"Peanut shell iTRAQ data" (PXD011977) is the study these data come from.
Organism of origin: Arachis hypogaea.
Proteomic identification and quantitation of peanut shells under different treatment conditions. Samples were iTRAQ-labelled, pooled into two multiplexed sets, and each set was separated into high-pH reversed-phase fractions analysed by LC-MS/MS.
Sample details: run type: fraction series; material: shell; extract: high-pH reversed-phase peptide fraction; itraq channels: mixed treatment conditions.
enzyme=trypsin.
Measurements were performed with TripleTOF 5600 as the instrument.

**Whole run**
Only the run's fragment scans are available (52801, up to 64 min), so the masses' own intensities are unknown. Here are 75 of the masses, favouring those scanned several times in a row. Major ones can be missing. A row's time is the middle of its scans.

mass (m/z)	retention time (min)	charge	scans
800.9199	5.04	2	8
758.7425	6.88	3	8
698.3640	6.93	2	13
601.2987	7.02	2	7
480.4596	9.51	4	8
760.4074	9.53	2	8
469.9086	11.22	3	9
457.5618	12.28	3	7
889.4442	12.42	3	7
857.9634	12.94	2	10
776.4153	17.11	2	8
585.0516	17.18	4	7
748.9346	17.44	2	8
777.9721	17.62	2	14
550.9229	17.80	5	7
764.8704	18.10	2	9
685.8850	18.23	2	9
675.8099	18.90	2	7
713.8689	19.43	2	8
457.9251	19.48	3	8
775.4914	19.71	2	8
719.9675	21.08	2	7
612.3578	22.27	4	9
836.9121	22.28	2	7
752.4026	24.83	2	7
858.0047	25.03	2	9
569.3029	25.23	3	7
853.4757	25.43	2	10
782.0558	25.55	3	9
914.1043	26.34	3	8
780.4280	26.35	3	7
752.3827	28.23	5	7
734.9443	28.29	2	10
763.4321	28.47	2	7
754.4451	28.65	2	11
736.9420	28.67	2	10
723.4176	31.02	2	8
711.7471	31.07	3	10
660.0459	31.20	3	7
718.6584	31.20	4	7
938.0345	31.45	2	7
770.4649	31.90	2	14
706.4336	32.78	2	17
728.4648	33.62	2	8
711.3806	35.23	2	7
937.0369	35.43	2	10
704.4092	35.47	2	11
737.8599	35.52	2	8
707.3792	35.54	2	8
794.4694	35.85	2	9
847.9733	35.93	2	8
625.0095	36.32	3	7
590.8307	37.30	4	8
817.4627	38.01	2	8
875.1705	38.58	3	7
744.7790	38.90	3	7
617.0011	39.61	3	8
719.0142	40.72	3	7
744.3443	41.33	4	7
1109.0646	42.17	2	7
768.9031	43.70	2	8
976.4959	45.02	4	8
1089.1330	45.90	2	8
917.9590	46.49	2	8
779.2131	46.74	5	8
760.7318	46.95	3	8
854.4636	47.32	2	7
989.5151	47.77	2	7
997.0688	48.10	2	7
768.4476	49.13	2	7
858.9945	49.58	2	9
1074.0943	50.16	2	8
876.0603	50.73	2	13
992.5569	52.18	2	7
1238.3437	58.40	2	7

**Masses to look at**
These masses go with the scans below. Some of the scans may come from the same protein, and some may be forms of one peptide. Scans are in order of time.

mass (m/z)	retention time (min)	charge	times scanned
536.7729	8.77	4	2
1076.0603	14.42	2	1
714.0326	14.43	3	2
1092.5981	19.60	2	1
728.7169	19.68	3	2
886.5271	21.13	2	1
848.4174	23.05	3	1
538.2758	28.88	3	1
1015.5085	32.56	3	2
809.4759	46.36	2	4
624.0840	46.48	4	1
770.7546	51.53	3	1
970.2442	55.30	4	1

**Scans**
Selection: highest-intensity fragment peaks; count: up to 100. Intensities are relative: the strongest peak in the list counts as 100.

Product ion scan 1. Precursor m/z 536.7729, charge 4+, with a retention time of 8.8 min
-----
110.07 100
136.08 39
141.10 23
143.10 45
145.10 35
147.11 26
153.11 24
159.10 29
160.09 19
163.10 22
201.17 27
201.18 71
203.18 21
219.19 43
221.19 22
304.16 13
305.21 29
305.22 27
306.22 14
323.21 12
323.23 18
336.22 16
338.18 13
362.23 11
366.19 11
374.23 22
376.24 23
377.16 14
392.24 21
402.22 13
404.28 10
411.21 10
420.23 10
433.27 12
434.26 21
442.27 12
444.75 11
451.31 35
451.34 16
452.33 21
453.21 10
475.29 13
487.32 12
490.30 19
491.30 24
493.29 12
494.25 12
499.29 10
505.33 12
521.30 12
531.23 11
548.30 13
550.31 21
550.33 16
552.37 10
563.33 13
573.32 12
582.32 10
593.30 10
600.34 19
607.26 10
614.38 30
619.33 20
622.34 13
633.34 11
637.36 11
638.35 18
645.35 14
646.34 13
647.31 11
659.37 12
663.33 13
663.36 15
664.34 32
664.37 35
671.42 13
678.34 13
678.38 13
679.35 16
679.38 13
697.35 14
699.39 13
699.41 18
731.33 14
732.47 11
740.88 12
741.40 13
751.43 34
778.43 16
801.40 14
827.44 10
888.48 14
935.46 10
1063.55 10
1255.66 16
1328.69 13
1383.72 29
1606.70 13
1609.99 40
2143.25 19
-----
Top candidate: [iTRAQ8plex]-STGNPGAGFYHHYK[iTRAQ8plex]
Probability correct: 0.99
Source protein: Beta-glucosidase (Ahy_B08g091286, A0A444Y206)
Assigned peaks: 451.31 -> y1; 614.38 -> y2; 751.43 -> y3; 888.48 -> y4; 444.75 -> y4^2+; 1255.66 -> y7; 1383.72 -> y9; 740.88 -> y10^2+; 392.24 -> b1; 493.29 -> b2; 550.31 -> b3; 697.35 -> b11^2+; 475.29 -> b2-18; 646.34 -> b4-18; 801.40 -> b6-17; 110.07 -> immonium H; 136.08 -> immonium Y

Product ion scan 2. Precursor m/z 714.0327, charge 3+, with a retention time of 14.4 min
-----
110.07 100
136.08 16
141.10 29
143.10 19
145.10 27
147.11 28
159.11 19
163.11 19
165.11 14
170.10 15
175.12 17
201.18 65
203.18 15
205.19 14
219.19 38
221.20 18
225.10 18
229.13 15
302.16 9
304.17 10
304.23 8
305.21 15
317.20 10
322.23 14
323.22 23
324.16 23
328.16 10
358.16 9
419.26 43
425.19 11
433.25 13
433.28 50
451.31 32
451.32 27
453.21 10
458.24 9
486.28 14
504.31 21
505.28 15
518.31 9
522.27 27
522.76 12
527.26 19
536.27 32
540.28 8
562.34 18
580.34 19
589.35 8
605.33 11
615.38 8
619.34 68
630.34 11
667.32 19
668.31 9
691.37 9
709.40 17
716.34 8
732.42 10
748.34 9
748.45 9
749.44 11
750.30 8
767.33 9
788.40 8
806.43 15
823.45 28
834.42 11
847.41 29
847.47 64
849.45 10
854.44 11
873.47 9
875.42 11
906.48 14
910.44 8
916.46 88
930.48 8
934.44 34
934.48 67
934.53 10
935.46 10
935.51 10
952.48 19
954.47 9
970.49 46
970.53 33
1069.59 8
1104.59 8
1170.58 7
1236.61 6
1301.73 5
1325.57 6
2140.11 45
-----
Top candidate: [iTRAQ8plex]-QADLDSHVFNEEK[iTRAQ8plex]
Probability correct: 0.99
Source protein: MICOS complex subunit MIC60 (Ahy_A03g011917, A0A445DS28)
Assigned peaks: 451.32 -> y1; 709.40 -> y3; 823.45 -> y4; 970.53 -> y5; 1069.59 -> y6; 854.44 -> y12^2+; 433.28 -> b1; 504.31 -> b2; 619.34 -> b3; 732.42 -> b4; 847.47 -> b5; 934.48 -> b6; 536.27 -> b7^2+; 1170.58 -> b8; 562.34 -> y2-18; 806.43 -> y4-17; 916.46 -> b6-18; 527.26 -> b7-18^2+; 453.21 -> int(LDSH); 110.07 -> immonium H; 305.21 -> cleaved tag

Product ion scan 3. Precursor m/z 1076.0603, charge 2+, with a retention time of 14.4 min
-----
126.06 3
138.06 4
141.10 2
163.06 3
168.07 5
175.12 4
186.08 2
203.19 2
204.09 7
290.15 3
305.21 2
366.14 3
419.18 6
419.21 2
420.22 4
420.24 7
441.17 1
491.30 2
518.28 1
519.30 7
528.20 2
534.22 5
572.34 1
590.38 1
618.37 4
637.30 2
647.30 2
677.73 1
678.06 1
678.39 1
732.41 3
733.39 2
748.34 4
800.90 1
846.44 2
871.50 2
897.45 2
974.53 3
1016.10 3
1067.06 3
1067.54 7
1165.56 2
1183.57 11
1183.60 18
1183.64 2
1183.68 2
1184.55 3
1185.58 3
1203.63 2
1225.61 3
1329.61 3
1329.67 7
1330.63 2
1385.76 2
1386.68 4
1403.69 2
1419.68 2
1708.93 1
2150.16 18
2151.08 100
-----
Top candidate: [iTRAQ8plex]-DVVNNQQTSLTIDEDR
Probability correct: 0.99
Source protein: HECT-type E3 ubiquitin transferase (Ahy_A07g036625, A0A445CGK8)
Assigned peaks: 175.12 -> y1; 290.15 -> y2; 534.22 -> y4; 647.30 -> y5; 748.34 -> y6; 1419.68 -> y12; 420.24 -> b1; 519.30 -> b2; 618.37 -> b3; 732.41 -> b4; 974.53 -> b6; 1203.63 -> b8; 1385.76 -> b10-18; 590.38 -> a3; 1067.54 -> precursor-17^2+; 2151.08 -> precursor

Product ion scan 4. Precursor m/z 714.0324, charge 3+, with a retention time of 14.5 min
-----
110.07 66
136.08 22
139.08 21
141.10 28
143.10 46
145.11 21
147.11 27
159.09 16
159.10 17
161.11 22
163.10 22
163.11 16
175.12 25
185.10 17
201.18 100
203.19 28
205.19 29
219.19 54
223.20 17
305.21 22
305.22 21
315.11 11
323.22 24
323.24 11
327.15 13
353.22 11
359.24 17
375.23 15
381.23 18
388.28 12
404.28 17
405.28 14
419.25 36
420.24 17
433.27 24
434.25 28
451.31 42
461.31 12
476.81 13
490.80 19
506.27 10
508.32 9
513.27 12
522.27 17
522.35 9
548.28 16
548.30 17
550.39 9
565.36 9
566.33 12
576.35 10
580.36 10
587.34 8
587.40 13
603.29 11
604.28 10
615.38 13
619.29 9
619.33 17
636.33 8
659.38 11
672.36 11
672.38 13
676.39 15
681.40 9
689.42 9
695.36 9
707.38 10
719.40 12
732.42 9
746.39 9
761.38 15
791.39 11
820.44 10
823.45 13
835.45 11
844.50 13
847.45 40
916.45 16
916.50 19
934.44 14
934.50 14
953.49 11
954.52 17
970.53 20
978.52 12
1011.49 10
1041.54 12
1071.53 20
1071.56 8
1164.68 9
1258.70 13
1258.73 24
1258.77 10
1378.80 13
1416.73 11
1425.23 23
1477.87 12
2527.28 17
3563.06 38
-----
The same precursor as scan 2 and at about the same time. Recurring here: scan 2's b1, b3, b4, b5, y1, y4 and y5.
Top candidate: [iTRAQ8plex]-QADLDSHVFNEEK[iTRAQ8plex]
Probability correct: 0.98
Source protein: MICOS complex subunit MIC60 (Ahy_A03g011917, A0A445DS28)
Assigned peaks: 451.31 -> y1; 580.36 -> y2; 823.45 -> y4; 970.53 -> y5; 761.38 -> y10^2+; 433.27 -> b1; 619.33 -> b3; 732.42 -> b4; 847.45 -> b5; 1071.53 -> b7; 953.49 -> y5-17; 916.45 -> b6-18; 405.28 -> a1; 110.07 -> immonium H

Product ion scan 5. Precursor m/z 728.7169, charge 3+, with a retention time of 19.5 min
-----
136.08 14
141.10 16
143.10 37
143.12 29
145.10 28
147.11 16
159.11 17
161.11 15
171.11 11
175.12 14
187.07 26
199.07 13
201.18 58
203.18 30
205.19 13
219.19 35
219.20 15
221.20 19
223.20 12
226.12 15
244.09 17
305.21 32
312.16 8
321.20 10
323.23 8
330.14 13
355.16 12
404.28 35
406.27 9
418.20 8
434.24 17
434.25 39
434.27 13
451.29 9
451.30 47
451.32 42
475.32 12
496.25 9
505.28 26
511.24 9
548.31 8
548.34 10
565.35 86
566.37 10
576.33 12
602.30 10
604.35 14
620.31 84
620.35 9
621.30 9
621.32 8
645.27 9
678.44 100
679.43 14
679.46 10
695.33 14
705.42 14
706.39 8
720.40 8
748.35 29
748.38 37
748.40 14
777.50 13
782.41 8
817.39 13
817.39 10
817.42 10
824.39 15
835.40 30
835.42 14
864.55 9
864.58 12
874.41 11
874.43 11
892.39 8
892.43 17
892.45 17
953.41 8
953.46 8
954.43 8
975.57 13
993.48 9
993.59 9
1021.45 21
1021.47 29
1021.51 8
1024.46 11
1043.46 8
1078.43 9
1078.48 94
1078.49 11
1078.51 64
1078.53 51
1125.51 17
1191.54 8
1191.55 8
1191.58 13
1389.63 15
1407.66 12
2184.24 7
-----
Top candidate: [iTRAQ8plex]-EADQSGEGIESVINK[iTRAQ8plex]
Probability correct: 0.99
Source protein: MICOS complex subunit MIC60 (Ahy_A03g011917, A0A445DS28)
Assigned peaks: 451.32 -> y1; 565.35 -> y2; 678.44 -> y3; 777.50 -> y4; 864.55 -> y5; 993.59 -> y6; 434.25 -> b1; 620.31 -> b3; 748.38 -> b4; 835.42 -> b5; 892.43 -> b6; 1021.47 -> b7; 1078.49 -> b8; 1191.58 -> b9; 1407.66 -> b11; 548.34 -> y2-17; 975.57 -> y6-18; 817.39 -> b5-18; 874.41 -> b6-18; 1389.63 -> b11-18; 993.48 -> a7; 244.09 -> int(GEG); 305.21 -> cleaved tag

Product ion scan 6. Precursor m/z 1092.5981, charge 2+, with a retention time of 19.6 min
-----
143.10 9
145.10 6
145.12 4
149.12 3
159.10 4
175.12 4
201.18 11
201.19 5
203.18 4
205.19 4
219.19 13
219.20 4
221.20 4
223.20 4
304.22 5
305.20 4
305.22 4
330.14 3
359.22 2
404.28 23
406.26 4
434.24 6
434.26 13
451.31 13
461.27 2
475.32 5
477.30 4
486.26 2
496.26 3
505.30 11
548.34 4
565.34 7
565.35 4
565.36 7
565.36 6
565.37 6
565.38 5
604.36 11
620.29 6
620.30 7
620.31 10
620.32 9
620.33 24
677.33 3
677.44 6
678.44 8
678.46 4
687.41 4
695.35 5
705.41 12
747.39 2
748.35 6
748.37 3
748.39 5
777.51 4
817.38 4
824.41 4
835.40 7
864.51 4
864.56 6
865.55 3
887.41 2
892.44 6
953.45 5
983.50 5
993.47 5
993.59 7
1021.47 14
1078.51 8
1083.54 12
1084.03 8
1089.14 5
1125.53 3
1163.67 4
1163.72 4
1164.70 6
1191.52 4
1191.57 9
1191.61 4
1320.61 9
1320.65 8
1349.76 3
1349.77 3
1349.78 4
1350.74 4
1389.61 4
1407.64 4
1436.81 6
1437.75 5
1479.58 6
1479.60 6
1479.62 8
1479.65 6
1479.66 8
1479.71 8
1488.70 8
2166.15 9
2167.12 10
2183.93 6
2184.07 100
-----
The same neutral mass as scan 5, in a different charge state and at about the same time. Shared peaks include scan 5's b8, b9, b11, y1, y2, y3, y4 and y6.
Top candidate: [iTRAQ8plex]-EADQSGEGIESVINK[iTRAQ8plex]
Probability correct: 0.99
Source protein: MICOS complex subunit MIC60 (Ahy_A03g011917, A0A445DS28)
Assigned peaks: 451.31 -> y1; 565.36 -> y2; 678.44 -> y3; 777.51 -> y4; 993.59 -> y6; 1163.67 -> y8; 1349.76 -> y10; 1436.81 -> y11; 434.26 -> b1; 505.30 -> b2; 620.32 -> b3; 748.37 -> b4; 835.40 -> b5; 892.44 -> b6; 1021.47 -> b7; 1078.51 -> b8; 1191.57 -> b9; 1320.61 -> b10; 1407.64 -> b11; 548.34 -> y2-17; 1389.61 -> b11-18; 1488.70 -> b12-18; 406.26 -> a1; 477.30 -> a2; 993.47 -> a7

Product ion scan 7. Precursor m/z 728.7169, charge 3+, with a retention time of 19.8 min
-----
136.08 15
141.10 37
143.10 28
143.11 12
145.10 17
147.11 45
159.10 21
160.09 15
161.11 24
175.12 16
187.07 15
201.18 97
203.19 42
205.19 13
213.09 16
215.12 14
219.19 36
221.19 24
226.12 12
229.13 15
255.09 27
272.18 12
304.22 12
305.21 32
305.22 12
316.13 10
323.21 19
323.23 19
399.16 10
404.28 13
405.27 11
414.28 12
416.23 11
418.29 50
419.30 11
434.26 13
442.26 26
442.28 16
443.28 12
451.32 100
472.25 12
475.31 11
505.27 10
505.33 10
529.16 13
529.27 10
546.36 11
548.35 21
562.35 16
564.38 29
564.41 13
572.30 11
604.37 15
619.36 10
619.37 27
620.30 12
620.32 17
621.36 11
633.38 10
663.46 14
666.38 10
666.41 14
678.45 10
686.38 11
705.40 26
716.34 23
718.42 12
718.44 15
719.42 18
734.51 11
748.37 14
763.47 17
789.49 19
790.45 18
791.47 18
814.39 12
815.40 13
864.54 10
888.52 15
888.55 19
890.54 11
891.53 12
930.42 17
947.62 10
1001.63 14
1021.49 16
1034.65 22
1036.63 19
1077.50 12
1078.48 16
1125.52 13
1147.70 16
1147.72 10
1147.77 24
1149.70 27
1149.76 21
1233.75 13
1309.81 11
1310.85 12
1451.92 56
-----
Same precursor as scan 5 and at about the same time. The peaks in common include that scan's b1, b3, b4, b7, b8, y1, y3 and y5.
Top candidate: [iTRAQ8plex]-EADQSGEGIESVINK[iTRAQ8plex]
Probability correct: 0.90
Source protein: MICOS complex subunit MIC60 (Ahy_A03g011917, A0A445DS28)
Assigned peaks: 451.32 -> y1; 678.45 -> y3; 864.54 -> y5; 434.26 -> b1; 620.32 -> b3; 748.37 -> b4; 1021.49 -> b7; 1078.48 -> b8; 666.38 -> y10-18^2+

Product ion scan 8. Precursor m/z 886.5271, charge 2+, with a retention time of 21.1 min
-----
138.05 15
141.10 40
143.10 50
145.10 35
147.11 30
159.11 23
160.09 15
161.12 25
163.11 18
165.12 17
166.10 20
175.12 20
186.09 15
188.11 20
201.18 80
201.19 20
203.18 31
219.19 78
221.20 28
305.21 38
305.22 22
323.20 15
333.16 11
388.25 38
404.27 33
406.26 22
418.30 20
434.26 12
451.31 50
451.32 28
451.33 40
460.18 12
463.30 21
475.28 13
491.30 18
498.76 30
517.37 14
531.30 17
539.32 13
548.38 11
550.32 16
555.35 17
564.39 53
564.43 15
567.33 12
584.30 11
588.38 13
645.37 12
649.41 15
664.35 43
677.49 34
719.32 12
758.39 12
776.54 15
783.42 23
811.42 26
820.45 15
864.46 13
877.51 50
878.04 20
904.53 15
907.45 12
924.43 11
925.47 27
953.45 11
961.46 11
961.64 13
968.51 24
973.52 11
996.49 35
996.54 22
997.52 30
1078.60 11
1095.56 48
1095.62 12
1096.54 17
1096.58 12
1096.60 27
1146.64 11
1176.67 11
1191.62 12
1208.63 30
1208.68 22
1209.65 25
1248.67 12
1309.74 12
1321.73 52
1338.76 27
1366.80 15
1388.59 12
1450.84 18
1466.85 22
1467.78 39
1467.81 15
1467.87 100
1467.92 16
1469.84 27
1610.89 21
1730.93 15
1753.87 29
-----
Top candidate: [iTRAQ8plex]-TGSNFNAVILK[iTRAQ8plex]
Probability correct: 0.99
Source protein: Large ribosomal subunit protein uL15/eL18 domain-containing protein (Ahy_A06g027365, A0A445CNE9)
Assigned peaks: 451.32 -> y1; 564.39 -> y2; 677.49 -> y3; 776.54 -> y4; 961.64 -> y6; 1366.80 -> y10; 406.26 -> b1; 550.32 -> b3; 664.35 -> b4; 811.42 -> b5; 925.47 -> b6; 996.49 -> b7; 1095.56 -> b8; 1208.68 -> b9; 1321.73 -> b10; 907.45 -> b6-18; 1191.62 -> b9-17; 783.42 -> a5; 968.51 -> a7; 877.51 -> precursor-18^2+; 333.16 -> int(FNA)

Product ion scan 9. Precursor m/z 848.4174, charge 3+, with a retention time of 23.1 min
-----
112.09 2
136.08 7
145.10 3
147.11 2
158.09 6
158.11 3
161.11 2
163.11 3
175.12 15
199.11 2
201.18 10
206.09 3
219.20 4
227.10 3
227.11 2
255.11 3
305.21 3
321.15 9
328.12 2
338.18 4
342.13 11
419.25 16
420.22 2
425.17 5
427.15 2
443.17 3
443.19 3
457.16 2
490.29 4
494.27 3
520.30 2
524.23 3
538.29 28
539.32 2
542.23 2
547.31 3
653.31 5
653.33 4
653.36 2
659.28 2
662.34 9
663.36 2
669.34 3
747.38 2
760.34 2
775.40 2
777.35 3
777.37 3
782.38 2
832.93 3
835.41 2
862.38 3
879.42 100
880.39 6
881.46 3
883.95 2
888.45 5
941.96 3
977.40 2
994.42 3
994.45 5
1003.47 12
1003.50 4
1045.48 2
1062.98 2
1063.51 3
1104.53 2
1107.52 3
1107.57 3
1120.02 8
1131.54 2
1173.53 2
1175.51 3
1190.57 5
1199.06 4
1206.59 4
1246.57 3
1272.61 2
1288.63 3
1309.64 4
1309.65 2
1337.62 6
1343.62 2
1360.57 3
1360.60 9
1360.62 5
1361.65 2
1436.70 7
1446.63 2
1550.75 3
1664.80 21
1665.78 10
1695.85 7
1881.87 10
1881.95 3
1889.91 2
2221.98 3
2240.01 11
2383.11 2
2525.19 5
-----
Top candidate: [iTRAQ8plex]-NAGDDREQFVIDPEDTVYR
Probability correct: 0.99
Source protein: K Homology domain-containing protein (Ahy_B10g105540, A0A444X8C6)
Assigned peaks: 175.12 -> y1; 338.18 -> y2; 538.29 -> y4; 653.33 -> y5; 782.38 -> y6; 879.42 -> y7; 994.45 -> y8; 1107.52 -> y9; 1206.59 -> y10; 883.95 -> y14^2+; 1881.87 -> y15; 1062.98 -> y18^2+; 419.25 -> b1; 490.29 -> b2; 547.31 -> b3; 662.34 -> b4; 777.37 -> b5; 1190.57 -> b8; 1337.62 -> b9; 1436.70 -> b10; 775.40 -> b11^2+; 1664.80 -> b12; 1003.47 -> b15^2+; 158.09 -> y1-17; 321.15 -> y2-17; 420.22 -> y3-17; 862.38 -> y7-17; 977.40 -> y8-17; 760.34 -> b5-17; 1045.48 -> b7-17; 1173.53 -> b8-17; 1309.64 -> a9; 227.10 -> int(PE); 342.13 -> int(DPE); 112.09 -> immonium R-17; 136.08 -> immonium Y; 305.21 -> cleaved tag

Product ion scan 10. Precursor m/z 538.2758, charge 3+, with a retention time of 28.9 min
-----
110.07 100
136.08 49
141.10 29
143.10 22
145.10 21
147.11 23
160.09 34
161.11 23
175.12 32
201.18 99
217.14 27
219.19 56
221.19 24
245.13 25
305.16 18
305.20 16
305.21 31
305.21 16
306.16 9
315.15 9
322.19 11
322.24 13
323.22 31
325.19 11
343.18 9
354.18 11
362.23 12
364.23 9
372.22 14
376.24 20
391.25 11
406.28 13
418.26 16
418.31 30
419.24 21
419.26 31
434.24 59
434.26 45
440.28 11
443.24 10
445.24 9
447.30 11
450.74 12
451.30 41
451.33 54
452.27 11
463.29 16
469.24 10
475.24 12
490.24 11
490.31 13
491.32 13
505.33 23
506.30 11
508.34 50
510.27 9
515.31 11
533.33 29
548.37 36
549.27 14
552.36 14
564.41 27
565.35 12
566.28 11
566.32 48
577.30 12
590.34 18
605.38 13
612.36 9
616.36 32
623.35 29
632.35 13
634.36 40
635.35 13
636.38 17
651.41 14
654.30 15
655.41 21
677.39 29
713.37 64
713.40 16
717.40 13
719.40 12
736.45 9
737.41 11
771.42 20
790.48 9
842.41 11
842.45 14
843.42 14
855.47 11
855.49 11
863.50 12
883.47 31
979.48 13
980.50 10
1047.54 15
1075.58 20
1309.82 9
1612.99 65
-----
Top candidate: [iTRAQ8plex]-EVTHEFPFFR
Probability correct: 0.99
Source protein: Alpha/beta hydrolase fold-3 domain-containing protein (Ahy_B10g103163, A0A444X3C5)
Assigned peaks: 175.12 -> y1; 322.19 -> y2; 469.24 -> y3; 566.32 -> y4; 713.37 -> y5; 842.41 -> y6; 979.48 -> y7; 490.24 -> y7^2+; 434.24 -> b1; 533.33 -> b2; 634.36 -> b3; 771.42 -> b4; 450.74 -> b5^2+; 1047.54 -> b6; 305.16 -> y2-17; 549.27 -> y4-17; 515.31 -> b2-18; 616.36 -> b3-18; 505.33 -> a2; 110.07 -> immonium H; 305.21 -> cleaved tag

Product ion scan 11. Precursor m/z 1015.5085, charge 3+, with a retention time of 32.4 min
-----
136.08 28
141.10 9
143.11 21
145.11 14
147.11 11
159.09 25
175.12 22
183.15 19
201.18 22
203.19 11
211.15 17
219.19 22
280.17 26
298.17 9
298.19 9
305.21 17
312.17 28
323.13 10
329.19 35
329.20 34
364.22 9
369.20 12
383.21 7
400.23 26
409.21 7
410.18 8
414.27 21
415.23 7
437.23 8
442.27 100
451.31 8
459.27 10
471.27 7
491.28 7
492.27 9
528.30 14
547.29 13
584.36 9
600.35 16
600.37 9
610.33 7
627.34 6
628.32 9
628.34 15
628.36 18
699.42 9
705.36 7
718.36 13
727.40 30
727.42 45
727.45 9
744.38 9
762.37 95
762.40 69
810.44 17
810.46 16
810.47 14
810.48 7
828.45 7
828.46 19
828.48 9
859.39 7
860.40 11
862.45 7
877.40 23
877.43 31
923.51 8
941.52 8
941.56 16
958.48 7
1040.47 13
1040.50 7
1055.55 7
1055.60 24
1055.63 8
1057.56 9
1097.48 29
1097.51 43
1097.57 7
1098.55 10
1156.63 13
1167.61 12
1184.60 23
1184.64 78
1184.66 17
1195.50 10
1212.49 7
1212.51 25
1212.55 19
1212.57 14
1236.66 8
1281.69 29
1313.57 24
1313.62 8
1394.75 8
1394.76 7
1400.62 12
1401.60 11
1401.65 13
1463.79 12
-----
Top candidate: [iTRAQ8plex]-HWVTLNEPLSYSTNGYN[Deamidated]GGTFAPGR at M+1
Probability correct: 0.90
Source protein: Beta-glucosidase (Ahy_B08g091286, A0A444Y206)
Assigned peaks: 175.12 -> y1; 329.19 -> y3; 400.23 -> y4; 547.29 -> y5; 705.36 -> y7; 762.40 -> y8; 877.40 -> y9; 1040.47 -> y10; 1097.51 -> y11; 442.27 -> b1; 628.34 -> b2; 727.42 -> b3; 828.46 -> b4; 941.56 -> b5; 471.27 -> b5^2+; 1055.60 -> b6; 528.30 -> b6^2+; 1184.64 -> b7; 1281.69 -> b8; 1394.76 -> b9; 312.17 -> y3-17; 383.21 -> y4-17; 744.38 -> y8-18; 859.39 -> y9-18; 860.40 -> y9-17; 610.33 -> b2-18; 810.46 -> b4-18; 1167.61 -> b7-17; 1463.79 -> b10-18; 1313.62 -> b21-18^2+; 414.27 -> a1; 600.35 -> a2; 699.42 -> a3; 1156.63 -> a7; 136.08 -> immonium Y; 159.09 -> immonium W; 305.21 -> cleaved tag

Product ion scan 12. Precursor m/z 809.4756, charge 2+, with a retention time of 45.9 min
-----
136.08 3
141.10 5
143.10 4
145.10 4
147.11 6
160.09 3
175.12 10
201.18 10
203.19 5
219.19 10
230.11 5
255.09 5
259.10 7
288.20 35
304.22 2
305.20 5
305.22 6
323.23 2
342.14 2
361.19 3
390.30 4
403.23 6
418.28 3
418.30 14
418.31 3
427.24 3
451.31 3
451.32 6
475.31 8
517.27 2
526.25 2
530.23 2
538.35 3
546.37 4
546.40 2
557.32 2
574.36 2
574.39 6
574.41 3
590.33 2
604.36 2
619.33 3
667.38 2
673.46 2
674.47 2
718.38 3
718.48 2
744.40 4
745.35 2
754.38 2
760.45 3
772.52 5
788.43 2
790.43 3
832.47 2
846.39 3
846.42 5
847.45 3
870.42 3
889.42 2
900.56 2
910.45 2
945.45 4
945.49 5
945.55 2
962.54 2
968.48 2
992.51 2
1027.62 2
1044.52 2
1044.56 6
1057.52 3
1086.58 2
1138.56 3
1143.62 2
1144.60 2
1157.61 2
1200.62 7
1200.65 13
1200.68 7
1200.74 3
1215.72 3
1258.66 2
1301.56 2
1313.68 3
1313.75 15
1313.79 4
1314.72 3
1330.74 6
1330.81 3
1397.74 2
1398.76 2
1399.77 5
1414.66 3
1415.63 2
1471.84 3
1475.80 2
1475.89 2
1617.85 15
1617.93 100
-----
Top candidate: [iTRAQ8plex]-IGVVVGAVTDDIR
Probability correct: 0.99
Source protein: Large ribosomal subunit protein uL15/eL18 domain-containing protein (Ahy_A06g027365, A0A445CNE9)
Assigned peaks: 175.12 -> y1; 288.20 -> y2; 403.23 -> y3; 718.38 -> y6; 846.42 -> y8; 945.49 -> y9; 1044.56 -> y10; 1143.62 -> y11; 1200.65 -> y12; 418.30 -> b1; 475.31 -> b2; 574.39 -> b3; 673.46 -> b4; 772.52 -> b5; 900.56 -> b7; 1215.72 -> b10; 1330.74 -> b11; 390.30 -> a1; 1617.93 -> precursor

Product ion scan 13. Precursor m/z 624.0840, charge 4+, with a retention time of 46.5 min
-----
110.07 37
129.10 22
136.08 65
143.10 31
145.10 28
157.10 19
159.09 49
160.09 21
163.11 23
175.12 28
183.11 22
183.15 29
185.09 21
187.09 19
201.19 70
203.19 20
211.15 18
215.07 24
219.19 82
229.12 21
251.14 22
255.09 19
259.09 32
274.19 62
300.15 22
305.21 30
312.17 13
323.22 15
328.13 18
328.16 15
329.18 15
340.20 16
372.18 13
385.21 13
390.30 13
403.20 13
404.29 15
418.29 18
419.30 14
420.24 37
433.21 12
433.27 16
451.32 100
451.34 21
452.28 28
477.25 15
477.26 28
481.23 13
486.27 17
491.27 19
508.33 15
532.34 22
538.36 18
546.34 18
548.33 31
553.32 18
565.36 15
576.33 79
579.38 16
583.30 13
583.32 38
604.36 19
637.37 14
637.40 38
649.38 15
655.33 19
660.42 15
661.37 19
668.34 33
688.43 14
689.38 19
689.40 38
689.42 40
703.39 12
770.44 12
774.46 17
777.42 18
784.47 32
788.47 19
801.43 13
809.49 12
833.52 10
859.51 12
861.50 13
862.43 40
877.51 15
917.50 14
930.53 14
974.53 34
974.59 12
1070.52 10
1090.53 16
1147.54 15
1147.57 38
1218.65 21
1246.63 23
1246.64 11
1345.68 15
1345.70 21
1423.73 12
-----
Top candidate: [iTRAQ8plex]-FTDHGVEGVVPLELLPPDVR
Probability correct: 0.99
Source protein: THO complex subunit 1 (Ahy_A01g002775, A0A445ERD7)
Assigned peaks: 175.12 -> y1; 274.19 -> y2; 486.27 -> y4; 583.32 -> y5; 809.49 -> y7; 452.28 -> b1; 553.32 -> b2; 668.34 -> b3; 403.20 -> b4^2+; 862.43 -> b5; 1090.53 -> b7; 1147.57 -> b8; 1246.64 -> b9; 1345.70 -> b10; 372.18 -> y3-17; 340.20 -> y6-17^2+; 110.07 -> immonium H

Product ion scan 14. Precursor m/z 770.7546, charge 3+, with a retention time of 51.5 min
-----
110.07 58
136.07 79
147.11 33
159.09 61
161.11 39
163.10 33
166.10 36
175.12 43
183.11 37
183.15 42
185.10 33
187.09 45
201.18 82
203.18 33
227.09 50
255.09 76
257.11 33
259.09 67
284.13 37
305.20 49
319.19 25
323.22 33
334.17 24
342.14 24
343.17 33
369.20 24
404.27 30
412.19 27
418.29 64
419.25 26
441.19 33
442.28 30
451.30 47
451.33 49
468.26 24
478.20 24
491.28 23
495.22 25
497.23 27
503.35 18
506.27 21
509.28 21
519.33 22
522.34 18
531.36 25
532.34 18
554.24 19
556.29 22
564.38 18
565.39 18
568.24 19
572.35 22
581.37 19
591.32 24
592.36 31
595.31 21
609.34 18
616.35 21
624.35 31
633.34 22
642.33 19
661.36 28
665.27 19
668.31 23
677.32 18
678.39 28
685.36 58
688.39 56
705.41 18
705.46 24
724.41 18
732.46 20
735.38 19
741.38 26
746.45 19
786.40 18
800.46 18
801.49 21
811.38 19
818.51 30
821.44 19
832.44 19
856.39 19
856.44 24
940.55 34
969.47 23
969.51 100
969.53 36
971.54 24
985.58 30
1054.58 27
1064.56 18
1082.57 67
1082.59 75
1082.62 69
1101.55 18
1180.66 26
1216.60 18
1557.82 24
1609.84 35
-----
Top candidate: unknown

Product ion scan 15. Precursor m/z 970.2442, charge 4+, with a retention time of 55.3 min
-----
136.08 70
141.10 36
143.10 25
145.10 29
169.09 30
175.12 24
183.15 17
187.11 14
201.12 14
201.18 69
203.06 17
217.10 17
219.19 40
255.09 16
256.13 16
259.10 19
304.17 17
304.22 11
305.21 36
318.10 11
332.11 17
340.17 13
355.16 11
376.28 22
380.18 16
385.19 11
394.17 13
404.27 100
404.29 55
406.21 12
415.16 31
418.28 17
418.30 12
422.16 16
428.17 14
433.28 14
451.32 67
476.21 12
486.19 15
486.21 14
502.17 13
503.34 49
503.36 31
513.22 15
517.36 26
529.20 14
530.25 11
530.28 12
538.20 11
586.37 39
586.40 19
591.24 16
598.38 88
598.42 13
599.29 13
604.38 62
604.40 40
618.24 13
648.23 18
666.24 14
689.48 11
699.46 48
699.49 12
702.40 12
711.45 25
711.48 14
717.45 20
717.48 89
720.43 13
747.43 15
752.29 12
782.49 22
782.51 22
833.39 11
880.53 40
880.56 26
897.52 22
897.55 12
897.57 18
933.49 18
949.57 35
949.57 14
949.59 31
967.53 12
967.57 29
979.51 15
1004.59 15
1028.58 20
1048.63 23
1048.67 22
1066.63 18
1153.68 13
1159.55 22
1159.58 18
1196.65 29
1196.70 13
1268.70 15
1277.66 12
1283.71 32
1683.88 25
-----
Top candidate: [iTRAQ8plex]-VVTIYSVSDETNAFEDSGNYVSPAMDALFK[iTRAQ8plex]
Probability correct: 0.99
Source protein: K Homology domain-containing protein (Ahy_B10g105540, A0A444X8C6)
Assigned peaks: 451.32 -> y1; 598.38 -> y2; 782.51 -> y4; 897.52 -> y5; 1028.58 -> y6; 1196.65 -> y8; 1283.71 -> y9; 404.27 -> b1; 503.34 -> b2; 604.40 -> b3; 717.48 -> b4; 880.53 -> b5; 967.57 -> b6; 1066.63 -> b7; 1153.68 -> b8; 1268.70 -> b9; 1683.88 -> b13; 586.40 -> b3-18; 699.46 -> b4-18; 949.57 -> b6-18; 1048.63 -> b7-18; 376.28 -> a1; 689.48 -> a4; 256.13 -> int(SPA); 259.10 -> int(SGN); 332.11 -> int(SDE); 415.16 -> int(PAMD); 422.16 -> int(SGNY); 136.08 -> immonium Y

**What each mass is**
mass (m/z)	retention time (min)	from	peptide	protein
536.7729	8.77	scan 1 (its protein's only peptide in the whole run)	[iTRAQ8plex]-STGNPGAGFYHHYK[iTRAQ8plex]	Beta-glucosidase (A0A444Y206) (rests on one peptide)
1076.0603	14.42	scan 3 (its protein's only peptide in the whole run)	[iTRAQ8plex]-DVVNNQQTSLTIDEDR	HECT-type E3 ubiquitin transferase (A0A445CGK8) (rests on one peptide)
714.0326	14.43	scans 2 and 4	[iTRAQ8plex]-QADLDSHVFNEEK[iTRAQ8plex]	MICOS complex subunit MIC60 (A0A445DS28)
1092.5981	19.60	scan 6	[iTRAQ8plex]-EADQSGEGIESVINK[iTRAQ8plex]	MICOS complex subunit MIC60 (A0A445DS28)
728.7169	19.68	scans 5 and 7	[iTRAQ8plex]-EADQSGEGIESVINK[iTRAQ8plex]	MICOS complex subunit MIC60 (A0A445DS28)
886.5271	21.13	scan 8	[iTRAQ8plex]-TGSNFNAVILK[iTRAQ8plex]	Large ribosomal subunit protein uL15/eL18 domain-containing protein (A0A445CNE9)
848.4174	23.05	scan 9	[iTRAQ8plex]-NAGDDREQFVIDPEDTVYR	K Homology domain-containing protein (A0A444X8C6)
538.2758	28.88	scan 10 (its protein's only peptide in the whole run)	[iTRAQ8plex]-EVTHEFPFFR	Alpha/beta hydrolase fold-3 domain-containing protein (A0A444X3C5) (rests on one peptide)
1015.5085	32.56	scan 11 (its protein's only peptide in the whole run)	[iTRAQ8plex]-HWVTLNEPLSYSTNGYN[Deamidated]GGTFAPGR at M+1	Beta-glucosidase (A0A444Y206) (rests on one peptide)
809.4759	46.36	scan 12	[iTRAQ8plex]-IGVVVGAVTDDIR	Large ribosomal subunit protein uL15/eL18 domain-containing protein (A0A445CNE9)
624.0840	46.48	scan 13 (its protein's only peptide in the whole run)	[iTRAQ8plex]-FTDHGVEGVVPLELLPPDVR	THO complex subunit 1 (A0A445ERD7) (rests on one peptide)
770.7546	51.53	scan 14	unknown	-
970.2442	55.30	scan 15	[iTRAQ8plex]-VVTIYSVSDETNAFEDSGNYVSPAMDALFK[iTRAQ8plex]	K Homology domain-containing protein (A0A444X8C6)

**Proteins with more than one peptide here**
- Scans 1 and 11: 2 peptides of Beta-glucosidase (Ahy_B08g091286, A0A444Y206). These scans cover residues 99-112 and 211-235 of its 521 residues.
- Scans 2, 4, 5, 6 and 7: 2 peptides of MICOS complex subunit MIC60 (Ahy_A03g011917, A0A445DS28). These scans cover residues 326-338 and 562-576 of its 636 residues.
- Scans 8 and 12: 2 peptides of Large ribosomal subunit protein uL15/eL18 domain-containing protein (Ahy_A06g027365, A0A445CNE9). These scans cover residues 66-76 and 104-116 of its 213 residues.
- Scans 9 and 15: 2 peptides of K Homology domain-containing protein (Ahy_B10g105540, A0A444X8C6). These scans cover residues 27-45 and 88-117 of its 544 residues.